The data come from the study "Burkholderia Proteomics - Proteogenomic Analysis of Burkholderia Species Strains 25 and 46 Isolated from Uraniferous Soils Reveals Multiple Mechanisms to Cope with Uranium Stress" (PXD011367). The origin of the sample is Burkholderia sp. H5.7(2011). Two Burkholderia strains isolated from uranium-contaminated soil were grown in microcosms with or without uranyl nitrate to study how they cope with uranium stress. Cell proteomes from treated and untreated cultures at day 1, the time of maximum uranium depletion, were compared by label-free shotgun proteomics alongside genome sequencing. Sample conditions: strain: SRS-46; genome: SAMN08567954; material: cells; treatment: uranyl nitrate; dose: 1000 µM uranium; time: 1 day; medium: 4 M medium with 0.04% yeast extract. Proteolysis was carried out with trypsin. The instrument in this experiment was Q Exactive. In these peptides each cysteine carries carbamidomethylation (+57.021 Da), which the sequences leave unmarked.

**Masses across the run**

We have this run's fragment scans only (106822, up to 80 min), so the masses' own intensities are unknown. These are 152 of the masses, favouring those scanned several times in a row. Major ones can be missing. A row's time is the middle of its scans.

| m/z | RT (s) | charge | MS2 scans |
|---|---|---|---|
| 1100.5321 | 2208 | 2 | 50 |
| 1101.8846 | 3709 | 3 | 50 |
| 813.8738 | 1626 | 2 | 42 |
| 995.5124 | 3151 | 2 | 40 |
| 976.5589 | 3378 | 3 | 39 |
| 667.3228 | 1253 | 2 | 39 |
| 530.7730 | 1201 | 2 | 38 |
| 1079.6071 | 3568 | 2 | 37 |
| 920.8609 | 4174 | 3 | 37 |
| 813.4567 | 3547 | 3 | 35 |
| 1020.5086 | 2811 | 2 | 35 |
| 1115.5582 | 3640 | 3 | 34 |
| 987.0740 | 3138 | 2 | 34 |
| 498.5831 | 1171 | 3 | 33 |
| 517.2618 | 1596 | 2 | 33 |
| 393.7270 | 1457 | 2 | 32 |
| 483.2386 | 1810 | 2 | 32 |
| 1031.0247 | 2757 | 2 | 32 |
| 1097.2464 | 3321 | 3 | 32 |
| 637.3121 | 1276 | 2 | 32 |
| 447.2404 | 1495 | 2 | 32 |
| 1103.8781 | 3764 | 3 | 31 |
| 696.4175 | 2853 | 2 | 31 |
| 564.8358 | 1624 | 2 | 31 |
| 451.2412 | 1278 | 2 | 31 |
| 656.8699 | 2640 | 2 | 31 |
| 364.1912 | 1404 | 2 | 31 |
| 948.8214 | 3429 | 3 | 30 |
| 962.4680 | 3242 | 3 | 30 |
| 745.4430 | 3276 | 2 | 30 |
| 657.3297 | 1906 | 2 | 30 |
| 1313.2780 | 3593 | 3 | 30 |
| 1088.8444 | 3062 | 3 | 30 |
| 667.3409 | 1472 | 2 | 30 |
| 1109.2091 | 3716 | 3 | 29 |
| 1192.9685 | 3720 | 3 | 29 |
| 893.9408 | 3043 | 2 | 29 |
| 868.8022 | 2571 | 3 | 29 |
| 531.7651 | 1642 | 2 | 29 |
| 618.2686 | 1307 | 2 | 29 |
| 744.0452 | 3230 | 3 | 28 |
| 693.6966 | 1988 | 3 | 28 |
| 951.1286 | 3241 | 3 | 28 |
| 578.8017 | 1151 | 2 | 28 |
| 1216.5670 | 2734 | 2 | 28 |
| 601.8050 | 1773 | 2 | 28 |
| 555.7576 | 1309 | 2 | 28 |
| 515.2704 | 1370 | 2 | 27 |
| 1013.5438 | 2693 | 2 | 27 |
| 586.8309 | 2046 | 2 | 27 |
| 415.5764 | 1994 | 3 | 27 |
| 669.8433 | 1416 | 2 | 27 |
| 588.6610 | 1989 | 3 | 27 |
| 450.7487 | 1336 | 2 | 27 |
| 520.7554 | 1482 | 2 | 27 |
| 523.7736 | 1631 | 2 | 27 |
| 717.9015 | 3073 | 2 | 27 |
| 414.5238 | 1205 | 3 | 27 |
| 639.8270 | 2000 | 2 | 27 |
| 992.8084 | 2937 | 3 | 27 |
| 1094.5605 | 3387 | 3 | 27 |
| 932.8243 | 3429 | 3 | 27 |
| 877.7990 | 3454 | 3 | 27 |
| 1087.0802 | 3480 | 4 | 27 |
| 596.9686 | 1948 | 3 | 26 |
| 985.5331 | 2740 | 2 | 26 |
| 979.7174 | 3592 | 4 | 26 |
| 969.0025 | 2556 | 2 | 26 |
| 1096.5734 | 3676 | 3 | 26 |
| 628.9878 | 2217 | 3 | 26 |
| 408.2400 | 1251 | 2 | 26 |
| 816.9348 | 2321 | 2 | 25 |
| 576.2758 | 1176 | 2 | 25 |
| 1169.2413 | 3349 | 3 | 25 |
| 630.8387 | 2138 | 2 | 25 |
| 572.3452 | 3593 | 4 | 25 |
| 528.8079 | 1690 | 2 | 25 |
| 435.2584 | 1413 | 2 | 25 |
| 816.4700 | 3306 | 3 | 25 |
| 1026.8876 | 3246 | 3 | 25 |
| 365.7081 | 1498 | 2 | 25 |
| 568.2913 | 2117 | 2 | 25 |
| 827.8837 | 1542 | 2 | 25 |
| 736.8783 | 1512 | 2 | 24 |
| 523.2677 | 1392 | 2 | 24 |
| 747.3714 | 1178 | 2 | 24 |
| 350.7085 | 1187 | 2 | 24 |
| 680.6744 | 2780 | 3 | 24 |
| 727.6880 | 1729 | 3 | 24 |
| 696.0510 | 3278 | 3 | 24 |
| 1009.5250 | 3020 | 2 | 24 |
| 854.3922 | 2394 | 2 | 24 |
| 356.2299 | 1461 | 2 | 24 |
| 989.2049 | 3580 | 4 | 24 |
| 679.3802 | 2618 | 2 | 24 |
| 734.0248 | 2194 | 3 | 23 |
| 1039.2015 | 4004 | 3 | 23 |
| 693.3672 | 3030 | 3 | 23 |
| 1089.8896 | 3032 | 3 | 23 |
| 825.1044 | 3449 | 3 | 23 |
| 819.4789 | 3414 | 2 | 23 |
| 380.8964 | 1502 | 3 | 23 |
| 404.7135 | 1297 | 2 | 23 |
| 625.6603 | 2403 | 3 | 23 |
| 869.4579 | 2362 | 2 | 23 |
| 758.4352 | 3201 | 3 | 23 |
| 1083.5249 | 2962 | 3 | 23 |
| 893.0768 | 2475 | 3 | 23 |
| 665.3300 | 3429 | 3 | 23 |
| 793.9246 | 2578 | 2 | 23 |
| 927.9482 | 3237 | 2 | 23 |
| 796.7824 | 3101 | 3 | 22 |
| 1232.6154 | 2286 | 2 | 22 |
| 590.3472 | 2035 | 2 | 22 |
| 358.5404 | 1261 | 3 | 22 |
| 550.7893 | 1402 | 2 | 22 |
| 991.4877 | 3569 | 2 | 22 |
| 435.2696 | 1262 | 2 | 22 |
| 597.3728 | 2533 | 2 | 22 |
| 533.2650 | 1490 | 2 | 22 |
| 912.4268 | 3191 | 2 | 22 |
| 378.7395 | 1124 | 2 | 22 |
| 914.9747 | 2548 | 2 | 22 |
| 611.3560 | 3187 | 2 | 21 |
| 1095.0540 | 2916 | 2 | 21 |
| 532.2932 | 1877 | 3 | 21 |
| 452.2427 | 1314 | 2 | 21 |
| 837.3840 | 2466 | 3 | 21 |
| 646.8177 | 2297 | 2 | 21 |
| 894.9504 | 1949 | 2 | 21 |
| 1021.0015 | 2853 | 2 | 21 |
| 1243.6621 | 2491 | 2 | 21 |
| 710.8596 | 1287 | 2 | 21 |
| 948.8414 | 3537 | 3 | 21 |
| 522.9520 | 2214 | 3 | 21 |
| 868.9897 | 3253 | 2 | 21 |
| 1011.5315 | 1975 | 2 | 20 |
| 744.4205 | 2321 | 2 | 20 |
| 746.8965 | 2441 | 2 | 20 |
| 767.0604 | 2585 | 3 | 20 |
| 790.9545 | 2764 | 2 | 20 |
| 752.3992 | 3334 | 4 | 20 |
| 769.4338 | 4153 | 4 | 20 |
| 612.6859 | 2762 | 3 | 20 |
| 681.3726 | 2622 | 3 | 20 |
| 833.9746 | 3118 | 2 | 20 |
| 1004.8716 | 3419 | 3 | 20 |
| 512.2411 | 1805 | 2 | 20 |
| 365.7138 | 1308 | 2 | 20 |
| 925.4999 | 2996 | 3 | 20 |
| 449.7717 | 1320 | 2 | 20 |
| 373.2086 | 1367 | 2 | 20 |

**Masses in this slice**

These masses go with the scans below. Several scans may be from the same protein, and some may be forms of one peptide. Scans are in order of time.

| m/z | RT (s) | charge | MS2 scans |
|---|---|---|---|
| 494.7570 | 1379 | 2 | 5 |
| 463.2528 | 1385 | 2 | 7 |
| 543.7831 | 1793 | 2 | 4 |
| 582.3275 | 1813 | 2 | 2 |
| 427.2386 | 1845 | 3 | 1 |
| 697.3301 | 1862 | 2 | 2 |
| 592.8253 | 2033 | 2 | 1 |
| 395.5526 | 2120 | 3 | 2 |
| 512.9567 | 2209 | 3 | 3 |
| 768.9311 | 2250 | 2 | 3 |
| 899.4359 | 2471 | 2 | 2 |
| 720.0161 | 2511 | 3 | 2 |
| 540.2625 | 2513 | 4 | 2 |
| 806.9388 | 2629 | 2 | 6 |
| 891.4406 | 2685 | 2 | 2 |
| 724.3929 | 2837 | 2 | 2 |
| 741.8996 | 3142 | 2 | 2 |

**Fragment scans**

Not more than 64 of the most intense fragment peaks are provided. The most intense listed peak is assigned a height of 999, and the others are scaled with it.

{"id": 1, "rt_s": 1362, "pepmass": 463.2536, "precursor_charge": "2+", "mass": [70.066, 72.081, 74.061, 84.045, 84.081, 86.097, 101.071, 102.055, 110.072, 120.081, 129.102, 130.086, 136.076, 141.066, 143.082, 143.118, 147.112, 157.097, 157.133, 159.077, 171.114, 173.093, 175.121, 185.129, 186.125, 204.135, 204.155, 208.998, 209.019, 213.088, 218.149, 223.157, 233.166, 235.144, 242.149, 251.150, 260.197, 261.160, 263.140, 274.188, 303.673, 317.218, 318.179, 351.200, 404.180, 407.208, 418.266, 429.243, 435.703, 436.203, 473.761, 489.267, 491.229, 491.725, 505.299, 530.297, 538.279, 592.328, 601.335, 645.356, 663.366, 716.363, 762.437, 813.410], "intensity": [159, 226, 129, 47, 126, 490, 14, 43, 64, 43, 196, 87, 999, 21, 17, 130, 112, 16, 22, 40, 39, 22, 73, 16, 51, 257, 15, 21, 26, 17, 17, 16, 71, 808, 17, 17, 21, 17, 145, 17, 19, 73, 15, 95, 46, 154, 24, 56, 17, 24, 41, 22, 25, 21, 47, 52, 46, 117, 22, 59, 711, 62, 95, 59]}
Peaks accounted for: 147.112 is y1 +K, 260.197 is y2 +I, 317.218 is y3 +G, 418.266 is y4 +T, 505.299 is y5 +S, 592.328 is y6 +S, 663.366 is y7 +A, 762.437 is y8 +V, 263.140 is b2 +YV, 129.102 is y1-H2O, 130.086 is y1-NH3, 645.356 is y7-H2O, 235.144 is a2, 141.066 is internal-AS-H2O, 143.118 is internal-VA-CO, 159.077 is internal-AS, 171.114 is internal-VA, 72.081 is imm V, 74.061 is imm T, 84.081 is imm K-NH3, 86.097 is imm L/I, 136.076 is imm Y
Peptide call: YVASSTGIK
ID confidence: confident, 99%

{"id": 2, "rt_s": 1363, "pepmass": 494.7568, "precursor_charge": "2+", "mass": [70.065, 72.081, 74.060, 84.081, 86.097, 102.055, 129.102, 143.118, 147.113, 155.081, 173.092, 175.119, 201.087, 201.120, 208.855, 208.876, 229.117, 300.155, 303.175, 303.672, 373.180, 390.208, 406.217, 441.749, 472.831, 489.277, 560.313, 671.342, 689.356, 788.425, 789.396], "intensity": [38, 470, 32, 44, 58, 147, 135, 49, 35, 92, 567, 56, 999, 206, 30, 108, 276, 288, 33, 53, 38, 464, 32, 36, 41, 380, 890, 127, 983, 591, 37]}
Peaks accounted for: 175.119 is y1 +R, 303.175 is y3 +AG, 390.208 is y4 +S, 489.277 is y5 +V, 560.313 is y6 +A, 689.356 is y7 +E, 788.425 is y8 +V, 201.087 is b2 +AE, 300.155 is b3 +V, 373.180 is y4-NH3, 671.342 is y7-H2O, 173.092 is a2, 229.117 is internal-EV, 72.081 is imm V, 102.055 is imm E
Peptide call: AEVEAVSAGR
ID confidence: confident, 99%

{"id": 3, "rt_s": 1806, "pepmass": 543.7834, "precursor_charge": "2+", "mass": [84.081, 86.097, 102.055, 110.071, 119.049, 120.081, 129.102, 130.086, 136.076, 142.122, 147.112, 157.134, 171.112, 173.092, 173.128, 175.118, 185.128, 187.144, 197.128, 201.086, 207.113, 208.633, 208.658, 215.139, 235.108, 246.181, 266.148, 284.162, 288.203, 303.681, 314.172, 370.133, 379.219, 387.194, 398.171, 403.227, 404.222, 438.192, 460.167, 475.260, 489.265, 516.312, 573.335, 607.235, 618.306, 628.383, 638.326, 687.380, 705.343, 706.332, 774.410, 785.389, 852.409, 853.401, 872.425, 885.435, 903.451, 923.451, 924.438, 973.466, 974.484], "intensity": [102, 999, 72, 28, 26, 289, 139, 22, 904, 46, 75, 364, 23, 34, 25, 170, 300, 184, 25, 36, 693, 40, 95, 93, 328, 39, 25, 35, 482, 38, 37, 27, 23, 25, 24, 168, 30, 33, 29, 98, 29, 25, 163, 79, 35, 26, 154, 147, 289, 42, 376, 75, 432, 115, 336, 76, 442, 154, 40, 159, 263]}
Peaks accounted for: 175.118 is y1 +R, 404.222 is y3 +TQ, 475.260 is y4 +A, 638.326 is y5 +Y, 785.389 is y6 +F, 872.425 is y7 +S, 973.466 is y8 +T, 215.139 is b2 +IT, 387.194 is y3-NH3, 197.128 is b2-H2O, 284.162 is b3-H2O, 187.144 is a2, 398.171 is internal-SFY, 86.097 is imm L/I, 120.081 is imm F, 136.076 is imm Y
Peptide call: ITSFYATQR
ID confidence: confident, 99%
Probable second peptide in the scan: LAESNGIDIR, charge 2, m/z 544.29; its peaks: 185.128 is b2, 288.203 is y2, 314.172 is b3, 403.227 is y3, 516.312 is y4, 573.335 is y5, 687.380 is y6, 774.410 is y7, 903.451 is y8, 974.484 is y9

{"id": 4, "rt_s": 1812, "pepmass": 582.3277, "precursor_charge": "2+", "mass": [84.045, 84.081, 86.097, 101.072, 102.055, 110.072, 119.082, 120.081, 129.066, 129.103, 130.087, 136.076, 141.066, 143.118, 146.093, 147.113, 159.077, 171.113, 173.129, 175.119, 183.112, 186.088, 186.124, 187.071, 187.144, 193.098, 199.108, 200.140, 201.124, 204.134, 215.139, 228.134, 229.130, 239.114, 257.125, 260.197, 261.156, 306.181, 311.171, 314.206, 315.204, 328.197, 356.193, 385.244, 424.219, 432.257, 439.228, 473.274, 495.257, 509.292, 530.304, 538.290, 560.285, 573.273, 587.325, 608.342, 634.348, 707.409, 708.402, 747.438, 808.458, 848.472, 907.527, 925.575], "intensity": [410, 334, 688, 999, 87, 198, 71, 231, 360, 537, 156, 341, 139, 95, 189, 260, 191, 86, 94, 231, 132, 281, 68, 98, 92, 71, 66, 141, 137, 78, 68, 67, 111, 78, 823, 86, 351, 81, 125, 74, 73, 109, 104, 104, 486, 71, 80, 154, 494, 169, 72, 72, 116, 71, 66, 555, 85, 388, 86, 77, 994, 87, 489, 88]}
Peaks accounted for: 147.113 is y1 +K, 204.134 is y2 +G, 261.156 is y3 +G, 424.219 is y4 +Y, 495.257 is y5 +A, 608.342 is y6 +I, 707.409 is y7 +V, 808.458 is y8 +T, 907.527 is y9 +V, 129.066 is b2 +AG, 257.125 is b3 +Q, 356.193 is b4 +V, 129.103 is y1-H2O, 130.087 is y1-NH3, 186.124 is y2-H2O, 509.292 is y10-H2O++, 239.114 is b3-H2O, 439.228 is b5-H2O, 101.072 is a2, 229.130 is a3, 328.197 is a4, 173.129 is internal-VT-CO, 183.112 is internal-VT-H2O, 186.088 is internal-GQ, 200.140 is internal-QV-CO, 201.124 is internal-VT, 228.134 is internal-QV, 314.206 is internal-TVI, 385.244 is internal-TVIA, 84.045 is imm Q-NH3, 84.081 is imm K-NH3, 86.097 is imm L/I, 136.076 is imm Y
Peptide call: AGQVTVIAYGGK
ID confidence: confident, 99%

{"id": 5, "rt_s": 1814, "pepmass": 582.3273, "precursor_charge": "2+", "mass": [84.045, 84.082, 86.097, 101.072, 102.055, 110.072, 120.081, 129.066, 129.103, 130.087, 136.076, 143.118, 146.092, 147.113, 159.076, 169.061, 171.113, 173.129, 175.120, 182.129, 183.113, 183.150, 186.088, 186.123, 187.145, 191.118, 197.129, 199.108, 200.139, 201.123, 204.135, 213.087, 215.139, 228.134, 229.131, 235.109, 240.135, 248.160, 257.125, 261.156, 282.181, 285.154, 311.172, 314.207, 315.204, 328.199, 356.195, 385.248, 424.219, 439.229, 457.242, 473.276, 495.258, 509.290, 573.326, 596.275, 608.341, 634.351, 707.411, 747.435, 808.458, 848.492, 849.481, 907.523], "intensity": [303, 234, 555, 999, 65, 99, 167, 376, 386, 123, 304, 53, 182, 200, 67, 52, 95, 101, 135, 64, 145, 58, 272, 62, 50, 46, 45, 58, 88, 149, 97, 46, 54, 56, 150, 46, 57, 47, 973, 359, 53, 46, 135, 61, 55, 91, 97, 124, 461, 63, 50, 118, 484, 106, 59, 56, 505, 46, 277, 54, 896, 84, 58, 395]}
The same precursor as scan 4 and at about the same time. The peaks in common include that scan's y2, y3, y4, y5, y6, y7, y8 and y9.
Peaks accounted for: 147.113 is y1 +K, 204.135 is y2 +G, 261.156 is y3 +G, 424.219 is y4 +Y, 495.258 is y5 +A, 608.341 is y6 +I, 707.411 is y7 +V, 808.458 is y8 +T, 907.523 is y9 +V, 129.066 is b2 +AG, 257.125 is b3 +Q, 356.195 is b4 +V, 457.242 is b5 +T, 129.103 is y1-H2O, 130.087 is y1-NH3, 186.123 is y2-H2O, 509.290 is y10-H2O++, 439.229 is b5-H2O, 101.072 is a2, 229.131 is a3, 328.199 is a4, 573.326 is p-H2O++, 173.129 is internal-VT-CO, 183.113 is internal-VT-H2O, 186.088 is internal-GQ, 200.139 is internal-QV-CO, 201.123 is internal-VT, 228.134 is internal-QV, 235.109 is internal-AY, 285.154 is internal-GQV, 314.207 is internal-TVI, 385.248 is internal-TVIA, 84.045 is imm Q-NH3, 84.082 is imm K-NH3, 86.097 is imm L/I, 136.076 is imm Y
Peptide call: AGQVTVIAYGGK
ID confidence: confident, 99%

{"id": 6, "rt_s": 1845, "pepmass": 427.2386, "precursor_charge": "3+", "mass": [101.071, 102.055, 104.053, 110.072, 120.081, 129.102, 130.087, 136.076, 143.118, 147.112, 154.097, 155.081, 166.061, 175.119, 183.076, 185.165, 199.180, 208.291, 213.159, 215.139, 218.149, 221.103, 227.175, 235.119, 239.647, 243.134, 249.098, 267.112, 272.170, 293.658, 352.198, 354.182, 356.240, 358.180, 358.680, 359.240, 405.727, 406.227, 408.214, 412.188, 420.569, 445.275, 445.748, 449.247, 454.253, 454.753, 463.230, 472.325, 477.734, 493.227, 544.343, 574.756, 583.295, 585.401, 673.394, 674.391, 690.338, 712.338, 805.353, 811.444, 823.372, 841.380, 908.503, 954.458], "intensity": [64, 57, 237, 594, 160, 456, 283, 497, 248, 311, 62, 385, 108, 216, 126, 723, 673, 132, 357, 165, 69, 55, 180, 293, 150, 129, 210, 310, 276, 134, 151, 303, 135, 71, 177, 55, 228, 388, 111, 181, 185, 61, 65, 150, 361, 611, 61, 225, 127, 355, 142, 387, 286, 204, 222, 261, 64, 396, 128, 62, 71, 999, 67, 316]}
Peaks accounted for: 175.119 is y1 +R, 272.170 is y2 +P, 583.295 is y5 +SSH, 712.338 is y6 +E, 841.380 is y7 +E, 954.458 is y8 +I, 477.734 is y8++, 213.159 is b2 +VL, 823.372 is y7-H2O, 412.188 is y7-H2O++, 185.165 is a2, 102.055 is imm E, 110.072 is imm H
Peptide call: VLIIEESSHPR
ID confidence: confident, 99%

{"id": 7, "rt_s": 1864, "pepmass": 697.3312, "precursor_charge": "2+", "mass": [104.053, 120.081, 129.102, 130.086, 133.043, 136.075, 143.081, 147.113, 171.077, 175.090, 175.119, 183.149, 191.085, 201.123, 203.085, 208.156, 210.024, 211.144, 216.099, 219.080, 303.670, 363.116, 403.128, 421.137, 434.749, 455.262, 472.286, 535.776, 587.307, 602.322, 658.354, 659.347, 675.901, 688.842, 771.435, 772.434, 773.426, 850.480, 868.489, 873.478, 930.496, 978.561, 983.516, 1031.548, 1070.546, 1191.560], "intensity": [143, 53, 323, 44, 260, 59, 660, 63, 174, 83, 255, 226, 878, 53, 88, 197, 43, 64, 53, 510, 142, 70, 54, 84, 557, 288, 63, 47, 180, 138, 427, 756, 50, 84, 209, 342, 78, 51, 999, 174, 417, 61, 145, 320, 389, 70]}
Peaks accounted for: 175.119 is y1 +R, 602.322 is y5, 659.347 is y6 +G, 772.434 is y7 +L, 873.478 is y8 +T, 930.496 is y9 +G, 1031.548 is y10 +T, 203.085 is b2 +MA, 363.116 is b3 +C, 175.090 is a2, 104.053 is imm M, 133.043 is imm C(cam)
Peptide call: MACTGTLGGQLER
ID confidence: probable, 90%
Could also be: MACASTLGGQLER, unlikely, 5%

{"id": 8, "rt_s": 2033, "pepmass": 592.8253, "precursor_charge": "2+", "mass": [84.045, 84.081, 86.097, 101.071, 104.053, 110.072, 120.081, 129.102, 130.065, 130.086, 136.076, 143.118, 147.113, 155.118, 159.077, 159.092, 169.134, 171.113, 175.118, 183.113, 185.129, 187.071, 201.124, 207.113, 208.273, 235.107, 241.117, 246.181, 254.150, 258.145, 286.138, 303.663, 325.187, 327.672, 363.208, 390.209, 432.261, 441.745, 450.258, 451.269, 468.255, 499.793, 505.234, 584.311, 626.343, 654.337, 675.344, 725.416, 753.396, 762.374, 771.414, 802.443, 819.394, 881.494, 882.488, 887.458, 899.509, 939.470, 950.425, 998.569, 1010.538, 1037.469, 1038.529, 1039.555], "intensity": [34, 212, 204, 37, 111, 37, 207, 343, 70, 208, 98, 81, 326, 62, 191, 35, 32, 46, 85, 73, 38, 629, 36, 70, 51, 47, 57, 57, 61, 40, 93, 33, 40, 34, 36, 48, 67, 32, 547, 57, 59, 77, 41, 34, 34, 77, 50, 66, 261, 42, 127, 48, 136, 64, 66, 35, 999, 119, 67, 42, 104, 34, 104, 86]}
Peaks accounted for: 147.113 is y1 +K, 246.181 is y2 +V, 432.261 is y3 +W, 899.509 is y7, 450.258 is y7++, 998.569 is y8 +V, 499.793 is y8++, 187.071 is b2 +DA, 286.138 is b3 +V, 753.396 is b7, 939.470 is b8 +W, 1038.529 is b9 +V, 129.102 is y1-H2O, 130.086 is y1-NH3, 881.494 is y7-H2O, 882.488 is y7-NH3, 441.745 is y7-NH3++, 159.077 is a2, 258.145 is a3, 1010.538 is a9, 584.311 is p-NH3++, 143.118 is internal-AV-CO, 171.113 is internal-AV, 468.255 is internal-PVRD, 654.337 is internal-PVRDW, 84.081 is imm K-NH3, 159.092 is imm W
Peptide call: DAVPVRDWVK
ID confidence: confident, 99%

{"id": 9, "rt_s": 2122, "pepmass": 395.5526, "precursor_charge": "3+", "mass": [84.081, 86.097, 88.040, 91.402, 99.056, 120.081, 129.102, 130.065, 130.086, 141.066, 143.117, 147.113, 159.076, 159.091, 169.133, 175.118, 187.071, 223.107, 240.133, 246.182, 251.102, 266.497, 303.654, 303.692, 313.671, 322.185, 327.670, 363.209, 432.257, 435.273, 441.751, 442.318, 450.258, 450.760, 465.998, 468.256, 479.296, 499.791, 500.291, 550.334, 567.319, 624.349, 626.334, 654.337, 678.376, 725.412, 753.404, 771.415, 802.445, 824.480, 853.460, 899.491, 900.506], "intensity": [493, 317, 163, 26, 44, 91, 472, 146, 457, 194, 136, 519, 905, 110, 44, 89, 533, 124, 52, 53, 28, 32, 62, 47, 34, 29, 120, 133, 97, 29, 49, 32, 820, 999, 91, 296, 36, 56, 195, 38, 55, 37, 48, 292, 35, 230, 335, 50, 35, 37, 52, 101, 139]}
The same neutral mass as scan 8, in a different charge state. Recurring here: scan 8's b2, y1, y2, y3, y7++ and y8++.
Peaks accounted for: 147.113 is y1 +K, 246.182 is y2 +V, 432.257 is y3 +W, 802.445 is y6 +VRD, 450.258 is y7++ +P, 499.791 is y8++ +V, 187.071 is b2 +DA, 129.102 is y1-H2O, 130.086 is y1-NH3, 441.751 is y7-NH3++, 88.040 is a1, 159.076 is a2, 468.256 is internal-PVRD, 654.337 is internal-PVRDW, 753.404 is internal-PVRDWV, 84.081 is imm K-NH3, 159.091 is imm W
Peptide call: DAVPVRDWVK
ID confidence: confident, 99%

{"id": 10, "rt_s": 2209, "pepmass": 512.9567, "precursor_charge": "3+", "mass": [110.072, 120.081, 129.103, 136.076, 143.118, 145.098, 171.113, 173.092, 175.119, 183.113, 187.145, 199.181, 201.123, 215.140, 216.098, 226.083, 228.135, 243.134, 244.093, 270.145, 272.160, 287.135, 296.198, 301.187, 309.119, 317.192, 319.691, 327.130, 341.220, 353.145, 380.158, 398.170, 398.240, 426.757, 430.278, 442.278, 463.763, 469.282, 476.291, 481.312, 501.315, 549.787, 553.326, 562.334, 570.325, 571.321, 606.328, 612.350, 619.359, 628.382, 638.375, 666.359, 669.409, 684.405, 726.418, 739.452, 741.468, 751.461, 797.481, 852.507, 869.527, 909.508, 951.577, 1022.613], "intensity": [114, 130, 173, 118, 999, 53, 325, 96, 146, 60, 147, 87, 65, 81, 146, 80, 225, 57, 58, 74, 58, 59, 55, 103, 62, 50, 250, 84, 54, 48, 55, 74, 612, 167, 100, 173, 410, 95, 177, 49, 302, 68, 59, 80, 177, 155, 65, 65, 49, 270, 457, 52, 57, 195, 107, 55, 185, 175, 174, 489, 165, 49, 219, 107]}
Peaks accounted for: 175.119 is y1 +R, 317.192 is y3 +AA, 430.278 is y4 +L, 501.315 is y5 +A, 638.375 is y6 +H, 319.691 is y6++, 751.461 is y7 +I, 852.507 is y8 +T, 426.757 is y8++, 951.577 is y9 +V, 476.291 is y9++, 1022.613 is y10 +A, 562.334 is y11++ +T, 619.359 is y12++ +N, 171.113 is b2 +GL, 553.326 is y11-H2O++, 143.118 is a2, 272.160 is a3, 145.098 is internal-TA-CO, 173.092 is internal-TA, 183.113 is internal-VT-H2O, 187.145 is internal-TI-CO, 201.123 is internal-VT, 215.140 is internal-TI, 216.098 is internal-NT, 226.083 is internal-EN-H2O, 243.134 is internal-LE, 244.093 is internal-EN, 287.135 is internal-NTA, 110.072 is imm H
Peptide call: GLENTAVTIHALAAR
ID confidence: confident, 99%
Probable second peptide in the scan: KPVVGFIAGVTAPPGK, charge 3, m/z 513.31; its peaks: 301.187 is y3, 398.240 is y4, 481.312 is b5, 570.325 is y6, 628.382 is b6, 726.418 is y8, 741.468 is b7, 869.527 is b9

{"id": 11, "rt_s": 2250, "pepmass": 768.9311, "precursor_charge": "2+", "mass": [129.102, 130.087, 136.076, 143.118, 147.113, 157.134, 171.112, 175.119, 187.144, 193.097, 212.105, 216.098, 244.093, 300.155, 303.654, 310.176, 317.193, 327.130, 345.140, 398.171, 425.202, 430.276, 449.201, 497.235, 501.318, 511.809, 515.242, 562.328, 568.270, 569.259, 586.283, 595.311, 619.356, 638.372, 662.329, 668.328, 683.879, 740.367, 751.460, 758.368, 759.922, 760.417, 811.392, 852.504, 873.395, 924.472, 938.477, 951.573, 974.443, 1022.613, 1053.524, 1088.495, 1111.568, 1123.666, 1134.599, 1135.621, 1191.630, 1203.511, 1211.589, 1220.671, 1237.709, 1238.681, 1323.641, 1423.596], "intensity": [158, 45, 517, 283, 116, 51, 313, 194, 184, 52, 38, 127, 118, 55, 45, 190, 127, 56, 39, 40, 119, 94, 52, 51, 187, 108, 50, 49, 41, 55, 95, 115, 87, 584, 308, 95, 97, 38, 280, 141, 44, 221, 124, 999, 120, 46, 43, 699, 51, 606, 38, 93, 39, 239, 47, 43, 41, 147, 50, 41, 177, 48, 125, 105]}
The same neutral mass as scan 10, at another charge. Recurring here: that scan's y5, y6, y7, y8, y9, y10, y11++ and y12++.
Peaks accounted for: 175.119 is y1 +R, 317.193 is y3 +AA, 430.276 is y4 +L, 501.318 is y5 +A, 638.372 is y6 +H, 751.460 is y7 +I, 852.504 is y8 +T, 951.573 is y9 +V, 1022.613 is y10 +A, 511.809 is y10++, 1123.666 is y11 +T, 562.328 is y11++, 1237.709 is y12 +N, 619.356 is y12++, 683.879 is y13++ +E, 171.112 is b2 +GL, 300.155 is b3 +E, 515.242 is b5 +NT, 586.283 is b6 +A, 1220.671 is b12, 497.235 is b5-H2O, 568.270 is b6-H2O, 569.259 is b6-NH3, 668.328 is b7-NH3, 143.118 is a2, 759.922 is p-H2O++, 760.417 is p-NH3++, 216.098 is internal-NT, 244.093 is internal-EN, 327.130 is internal-ENT-H2O, 345.140 is internal-ENT
Peptide call: GLENTAVTIHALAAR
ID confidence: confident, 99%

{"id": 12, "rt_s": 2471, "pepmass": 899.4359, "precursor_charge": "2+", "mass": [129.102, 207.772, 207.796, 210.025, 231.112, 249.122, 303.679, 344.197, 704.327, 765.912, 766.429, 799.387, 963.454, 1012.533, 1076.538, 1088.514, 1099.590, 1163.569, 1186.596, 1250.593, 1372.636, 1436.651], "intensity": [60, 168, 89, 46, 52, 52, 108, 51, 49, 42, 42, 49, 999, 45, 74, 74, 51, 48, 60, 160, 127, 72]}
Peaks accounted for: 963.454 is y8, 1076.538 is y9 +I, 1163.569 is y10 +S, 1250.593 is y11 +S, 1436.651 is y13 +GE, 249.122 is b2 +FT, 1012.533 is y9-CH4SO, 1186.596 is y11-CH4SO, 231.112 is b2-H2O, 344.197 is b3-H2O, 704.327 is b7-H2O
Peptide call: FTIGESSIPETSLM[Oxidation]NR
ID confidence: probable, 90%

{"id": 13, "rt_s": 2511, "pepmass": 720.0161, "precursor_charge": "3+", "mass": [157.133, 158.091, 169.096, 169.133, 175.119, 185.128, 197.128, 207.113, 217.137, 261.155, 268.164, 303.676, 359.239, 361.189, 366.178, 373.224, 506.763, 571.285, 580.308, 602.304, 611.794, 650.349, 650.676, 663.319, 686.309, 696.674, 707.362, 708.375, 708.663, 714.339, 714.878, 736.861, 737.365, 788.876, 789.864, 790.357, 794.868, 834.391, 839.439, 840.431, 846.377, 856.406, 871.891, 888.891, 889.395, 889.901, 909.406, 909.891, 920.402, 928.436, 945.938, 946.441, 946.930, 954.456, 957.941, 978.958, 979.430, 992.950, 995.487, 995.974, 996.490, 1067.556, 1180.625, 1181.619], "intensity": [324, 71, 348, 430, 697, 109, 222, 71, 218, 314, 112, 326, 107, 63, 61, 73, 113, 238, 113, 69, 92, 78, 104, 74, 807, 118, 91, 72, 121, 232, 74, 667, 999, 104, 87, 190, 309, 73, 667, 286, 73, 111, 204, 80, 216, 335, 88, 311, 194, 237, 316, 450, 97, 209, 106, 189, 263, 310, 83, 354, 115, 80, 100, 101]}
Peaks accounted for: 175.119 is y1 +R, 580.308 is y4 +YIE, 856.406 is y6 +FE, 506.763 is y7++ +R, 663.319 is y10++ +SPE, 736.861 is y11++ +F, 909.406 is y14++ +DDD, 185.128 is b2 +AL, 571.285 is b5 +RDD, 686.309 is b6 +D, 920.402 is b8 +FS, 789.864 is b13++, 158.091 is y1-NH3, 995.487 is y7-NH3, 978.958 is y15-NH3++, 157.133 is a2, 714.339 is p-NH3+++, 737.365 is y11++ 13C
Peptide call: ALRDDDFSPERFEYIER
ID confidence: confident, 99%

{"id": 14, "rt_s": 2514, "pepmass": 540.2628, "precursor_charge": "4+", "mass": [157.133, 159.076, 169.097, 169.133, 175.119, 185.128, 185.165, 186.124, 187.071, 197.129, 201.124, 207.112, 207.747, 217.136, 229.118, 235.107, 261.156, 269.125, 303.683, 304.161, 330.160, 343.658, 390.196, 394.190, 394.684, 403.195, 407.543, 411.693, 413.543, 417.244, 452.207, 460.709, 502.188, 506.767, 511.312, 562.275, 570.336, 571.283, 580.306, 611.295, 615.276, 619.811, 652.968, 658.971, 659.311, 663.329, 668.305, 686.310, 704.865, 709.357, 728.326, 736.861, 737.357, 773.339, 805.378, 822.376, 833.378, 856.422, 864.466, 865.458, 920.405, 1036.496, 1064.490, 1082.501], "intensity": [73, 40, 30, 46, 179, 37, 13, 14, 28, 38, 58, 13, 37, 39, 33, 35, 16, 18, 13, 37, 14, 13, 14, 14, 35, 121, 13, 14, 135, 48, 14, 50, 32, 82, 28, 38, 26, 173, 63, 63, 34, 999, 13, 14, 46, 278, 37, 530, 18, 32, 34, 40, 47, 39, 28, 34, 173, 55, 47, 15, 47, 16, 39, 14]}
The same neutral mass as scan 13, at another charge and at about the same time. Recurring here: that scan's b6, b8, y1, y4, y6, y7++, y10++ and y11++.
Peaks accounted for: 175.119 is y1 +R, 304.161 is y2 +E, 417.244 is y3 +I, 580.306 is y4 +Y, 709.357 is y5 +E, 856.422 is y6 +F, 506.767 is y7++ +R, 619.811 is y9++ +PE, 413.543 is y9+++, 663.329 is y10++ +S, 736.861 is y11++ +F, 185.128 is b2 +AL, 571.283 is b5 +RDD, 686.310 is b6 +D, 343.658 is b6++, 833.378 is b7 +F, 920.405 is b8 +S, 460.709 is b8++, 562.275 is y8-H2O++, 611.295 is y9-NH3++, 668.305 is b6-H2O, 157.133 is a2, 805.378 is a7, 207.112 is internal-FS-CO, 235.107 is internal-FS, 502.188 is internal-RDDD, 659.311 is internal-PERFE, 822.376 is internal-PERFEY, 737.357 is y11++ 13C
Peptide call: ALRDDDFSPERFEYIER
ID confidence: confident, 99%

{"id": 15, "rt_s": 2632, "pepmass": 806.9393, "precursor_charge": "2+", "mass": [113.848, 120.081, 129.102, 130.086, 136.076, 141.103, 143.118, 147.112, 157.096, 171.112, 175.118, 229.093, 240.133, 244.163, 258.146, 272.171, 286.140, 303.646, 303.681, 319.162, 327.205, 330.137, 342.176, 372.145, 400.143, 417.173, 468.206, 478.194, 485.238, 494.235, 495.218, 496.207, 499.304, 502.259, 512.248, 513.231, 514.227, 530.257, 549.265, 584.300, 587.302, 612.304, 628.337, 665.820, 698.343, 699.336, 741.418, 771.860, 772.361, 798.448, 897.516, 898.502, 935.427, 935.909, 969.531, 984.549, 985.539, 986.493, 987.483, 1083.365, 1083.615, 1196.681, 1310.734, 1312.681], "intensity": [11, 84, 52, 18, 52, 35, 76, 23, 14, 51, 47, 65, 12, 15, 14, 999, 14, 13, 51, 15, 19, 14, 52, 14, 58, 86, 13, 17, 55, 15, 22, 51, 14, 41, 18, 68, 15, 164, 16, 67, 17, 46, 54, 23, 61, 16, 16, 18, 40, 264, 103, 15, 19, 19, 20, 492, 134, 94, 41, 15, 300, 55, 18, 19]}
Peaks accounted for: 175.118 is y1 +R, 272.171 is y2 +P, 628.337 is y5 +QLD, 741.418 is y6 +L, 798.448 is y7 +G, 897.516 is y8 +V, 984.549 is y9 +S, 1083.615 is y10 +V, 1196.681 is y11 +L, 1310.734 is y12 +N, 417.173 is b4, 530.257 is b5 +L, 985.539 is b10, 400.143 is b4-NH3, 512.248 is b5-H2O, 513.231 is b5-NH3, 612.304 is b6-NH3, 698.343 is b7-H2O, 699.336 is b7-NH3, 502.259 is a5, 129.102 is internal-VG-CO, 143.118 is internal-GL-CO, 157.096 is internal-VG, 171.112 is internal-GL, 229.093 is internal-NN, 327.205 is internal-NLV, 342.176 is internal-NNL
Peptide call: STNNLVSVGLQLDPR
ID confidence: confident, 99%

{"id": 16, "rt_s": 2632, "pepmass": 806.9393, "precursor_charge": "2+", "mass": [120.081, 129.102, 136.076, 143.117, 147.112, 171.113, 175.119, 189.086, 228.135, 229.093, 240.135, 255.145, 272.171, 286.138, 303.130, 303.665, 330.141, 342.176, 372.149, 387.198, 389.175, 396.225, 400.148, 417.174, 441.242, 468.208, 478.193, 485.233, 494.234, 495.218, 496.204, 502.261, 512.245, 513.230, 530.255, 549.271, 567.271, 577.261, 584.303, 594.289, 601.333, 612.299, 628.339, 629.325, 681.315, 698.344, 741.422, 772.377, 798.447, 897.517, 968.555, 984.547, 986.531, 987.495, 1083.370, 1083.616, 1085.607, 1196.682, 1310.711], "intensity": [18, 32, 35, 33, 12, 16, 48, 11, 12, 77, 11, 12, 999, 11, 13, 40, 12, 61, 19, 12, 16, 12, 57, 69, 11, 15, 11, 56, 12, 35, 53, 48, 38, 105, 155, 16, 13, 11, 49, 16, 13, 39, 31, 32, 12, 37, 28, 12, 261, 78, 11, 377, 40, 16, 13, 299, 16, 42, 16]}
Same precursor as scan 15 and at about the same time. Shared peaks include scan 15's y2, y5, y6, y7, y8, y9, y10 and y11.
Peaks accounted for: 175.119 is y1 +R, 272.171 is y2 +P, 387.198 is y3 +D, 628.339 is y5 +QL, 741.422 is y6 +L, 798.447 is y7 +G, 897.517 is y8 +V, 984.547 is y9 +S, 1083.616 is y10 +V, 1196.682 is y11 +L, 189.086 is b2 +ST, 303.130 is b3 +N, 417.174 is b4 +N, 530.255 is b5 +L, 629.325 is b6 +V, 255.145 is y2-NH3, 400.148 is b4-NH3, 512.245 is b5-H2O, 513.230 is b5-NH3, 612.299 is b6-NH3, 698.344 is b7-H2O, 389.175 is a4, 502.261 is a5, 601.333 is a6, 143.117 is internal-GL-CO, 171.113 is internal-GL, 228.135 is internal-NL, 229.093 is internal-NN, 330.141 is internal-TNN, 342.176 is internal-NNL, 441.242 is internal-NNLV
Peptide call: STNNLVSVGLQLDPR
ID confidence: confident, 99%

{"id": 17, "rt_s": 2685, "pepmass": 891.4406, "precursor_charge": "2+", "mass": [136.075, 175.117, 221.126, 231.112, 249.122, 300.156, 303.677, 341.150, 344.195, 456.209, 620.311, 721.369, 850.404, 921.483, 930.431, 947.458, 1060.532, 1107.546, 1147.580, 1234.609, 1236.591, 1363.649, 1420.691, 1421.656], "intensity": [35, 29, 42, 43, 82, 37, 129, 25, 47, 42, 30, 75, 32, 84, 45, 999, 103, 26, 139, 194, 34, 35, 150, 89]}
Relative to scan 12, the neutral mass is about 15.99 Da lighter. Recurring here: scan 12's b2. Moved by the same mass: scan 12's y8 to 947.458, y9 to 1060.532, y10 to 1147.580, y11 to 1234.609, y13 to 1420.691.
Peaks accounted for: 175.117 is y1 +R, 620.311 is y5, 721.369 is y6 +T, 850.404 is y7 +E, 947.458 is y8 +P, 1060.532 is y9 +I, 1147.580 is y10 +S, 1234.609 is y11 +S, 1363.649 is y12 +E, 1420.691 is y13 +G, 249.122 is b2 +FT, 930.431 is y8-NH3, 231.112 is b2-H2O, 344.195 is b3-H2O, 221.126 is a2, 300.156 is internal-IGE
Peptide call: FTIGESSIPETSLMNR
ID confidence: confident, 99%

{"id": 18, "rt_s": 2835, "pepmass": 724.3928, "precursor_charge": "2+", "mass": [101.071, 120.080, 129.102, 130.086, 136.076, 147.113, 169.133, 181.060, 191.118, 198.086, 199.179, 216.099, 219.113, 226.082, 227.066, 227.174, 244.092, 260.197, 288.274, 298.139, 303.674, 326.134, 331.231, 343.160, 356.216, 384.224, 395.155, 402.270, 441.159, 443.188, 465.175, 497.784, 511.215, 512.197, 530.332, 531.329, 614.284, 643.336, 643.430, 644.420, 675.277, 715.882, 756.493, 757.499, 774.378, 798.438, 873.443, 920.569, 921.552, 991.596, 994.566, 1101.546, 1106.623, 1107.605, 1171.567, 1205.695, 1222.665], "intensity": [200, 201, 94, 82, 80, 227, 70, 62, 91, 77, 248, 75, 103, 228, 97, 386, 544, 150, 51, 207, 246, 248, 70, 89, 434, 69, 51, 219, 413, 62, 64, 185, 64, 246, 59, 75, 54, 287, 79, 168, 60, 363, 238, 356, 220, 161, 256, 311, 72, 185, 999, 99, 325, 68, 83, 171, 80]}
Peaks accounted for: 147.113 is y1 +K, 260.197 is y2 +I, 331.231 is y3 +A, 402.270 is y4 +A, 530.332 is y5 +Q, 756.493 is y7 +LL, 244.092 is b2 +QD, 343.160 is b3 +V, 129.102 is y1-H2O, 130.086 is y1-NH3, 226.082 is b2-H2O, 227.066 is b2-NH3, 326.134 is b3-NH3, 441.159 is b4-NH3, 511.215 is b5-H2O, 512.197 is b5-NH3, 1171.567 is b11-NH3, 101.071 is a1, 216.099 is a2, 715.882 is p-NH3++, 384.224 is internal-LQAA, 136.076 is imm Y
Peptide call: QDVDAYLLQAAIK
ID confidence: confident, 99%

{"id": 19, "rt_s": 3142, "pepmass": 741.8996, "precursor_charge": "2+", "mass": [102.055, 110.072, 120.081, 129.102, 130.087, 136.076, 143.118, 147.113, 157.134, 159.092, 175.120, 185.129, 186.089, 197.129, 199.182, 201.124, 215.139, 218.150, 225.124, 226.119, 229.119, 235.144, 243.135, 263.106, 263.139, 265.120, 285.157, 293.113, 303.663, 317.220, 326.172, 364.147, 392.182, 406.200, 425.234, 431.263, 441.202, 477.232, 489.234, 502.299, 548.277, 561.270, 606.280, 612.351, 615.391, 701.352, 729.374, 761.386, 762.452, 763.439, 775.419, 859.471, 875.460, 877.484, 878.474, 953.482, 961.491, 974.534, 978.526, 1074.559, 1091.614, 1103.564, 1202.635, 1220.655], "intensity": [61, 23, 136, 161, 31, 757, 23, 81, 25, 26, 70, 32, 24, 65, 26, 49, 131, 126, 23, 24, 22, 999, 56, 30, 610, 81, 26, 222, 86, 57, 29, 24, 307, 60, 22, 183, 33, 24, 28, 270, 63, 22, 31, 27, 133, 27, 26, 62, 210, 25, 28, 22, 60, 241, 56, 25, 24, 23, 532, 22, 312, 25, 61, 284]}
Peaks accounted for: 147.113 is y1 +K, 218.150 is y2 +A, 317.220 is y3 +V, 431.263 is y4 +N, 502.299 is y5 +A, 762.452 is y7 +FL, 877.484 is y8 +D, 978.526 is y9 +T, 1091.614 is y10 +L, 1220.655 is y11 +E, 263.139 is b2 +VY, 392.182 is b3 +E, 129.102 is y1-H2O, 130.087 is y1-NH3, 201.124 is y2-NH3, 859.471 is y8-H2O, 1202.635 is y11-H2O, 235.144 is a2, 157.134 is internal-LA-CO, 185.129 is internal-LA, 186.089 is internal-AN, 197.129 is internal-LT-H2O, 215.139 is internal-LT, 225.124 is internal-EL-H2O, 243.135 is internal-EL, 265.120 is internal-YE-CO, 285.157 is internal-ANV, 293.113 is internal-YE, 406.200 is internal-YEL, 477.232 is internal-LTDF, 102.055 is imm E, 120.081 is imm F, 136.076 is imm Y
Peptide call: VYELTDFLANVAK
ID confidence: confident, 99%

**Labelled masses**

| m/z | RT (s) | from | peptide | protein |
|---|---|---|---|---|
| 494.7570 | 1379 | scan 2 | AEVEAVSAGR | FAD-dependent oxidoreductase (A0AAQ0JKJ3) |
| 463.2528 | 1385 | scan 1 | YVASSTGIK | FAD-dependent oxidoreductase (A0AAQ0JKJ3) |
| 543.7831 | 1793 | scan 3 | ITSFYATQR | FAD-dependent oxidoreductase (A0AAQ0JKJ3) |
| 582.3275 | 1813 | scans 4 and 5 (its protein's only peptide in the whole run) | AGQVTVIAYGGK | yaeQ (rests on one peptide) |
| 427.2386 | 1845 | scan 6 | VLIIEESSHPR | FAD-dependent oxidoreductase (A0AAQ0JKJ3) |
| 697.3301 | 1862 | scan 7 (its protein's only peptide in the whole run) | MACTGTLGGQLER | DUF306 domain-containing protein (A0A103RD89) (rests on one peptide) |
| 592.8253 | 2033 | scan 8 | DAVPVRDWVK | FAD-dependent oxidoreductase (A0AAQ0JKJ3) |
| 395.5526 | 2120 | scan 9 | DAVPVRDWVK | FAD-dependent oxidoreductase (A0AAQ0JKJ3) |
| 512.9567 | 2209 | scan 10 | GLENTAVTIHALAAR | FAD-dependent oxidoreductase (A0AAQ0JKJ3) |
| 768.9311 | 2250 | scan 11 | GLENTAVTIHALAAR | FAD-dependent oxidoreductase (A0AAQ0JKJ3) |
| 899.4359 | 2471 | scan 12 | FTIGESSIPETSLM[Oxidation]NR | FAD-dependent oxidoreductase (A0AAQ0JKJ3) |
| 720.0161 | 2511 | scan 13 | ALRDDDFSPERFEYIER | FAD-dependent oxidoreductase (A0AAQ0JKJ3) |
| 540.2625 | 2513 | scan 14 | ALRDDDFSPERFEYIER | FAD-dependent oxidoreductase (A0AAQ0JKJ3) |
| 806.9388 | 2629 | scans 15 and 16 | STNNLVSVGLQLDPR | FAD-dependent oxidoreductase (A0AAQ0JKJ3) |
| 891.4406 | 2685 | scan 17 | FTIGESSIPETSLMNR | FAD-dependent oxidoreductase (A0AAQ0JKJ3) |
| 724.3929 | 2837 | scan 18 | QDVDAYLLQAAIK | FAD-dependent oxidoreductase (A0AAQ0JKJ3) |
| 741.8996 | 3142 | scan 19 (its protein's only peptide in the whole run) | VYELTDFLANVAK | Fe-S oxidoreductase (A0AB73FZS6) (rests on one peptide) |

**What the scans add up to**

- Scans 1, 2, 3, 6, 8, 9, 10, 11, 12, 13, 14, 15, 16, 17 and 18: 10 peptides of FAD-dependent oxidoreductase (DPR02_10520, A0AAQ0JKJ3, Burkholderia cepacia). These scans cover residues 40-66, 80-97, 135-147, 261-275, 304-313, 346-360, 364-380 and 469-478 of its 566 residues.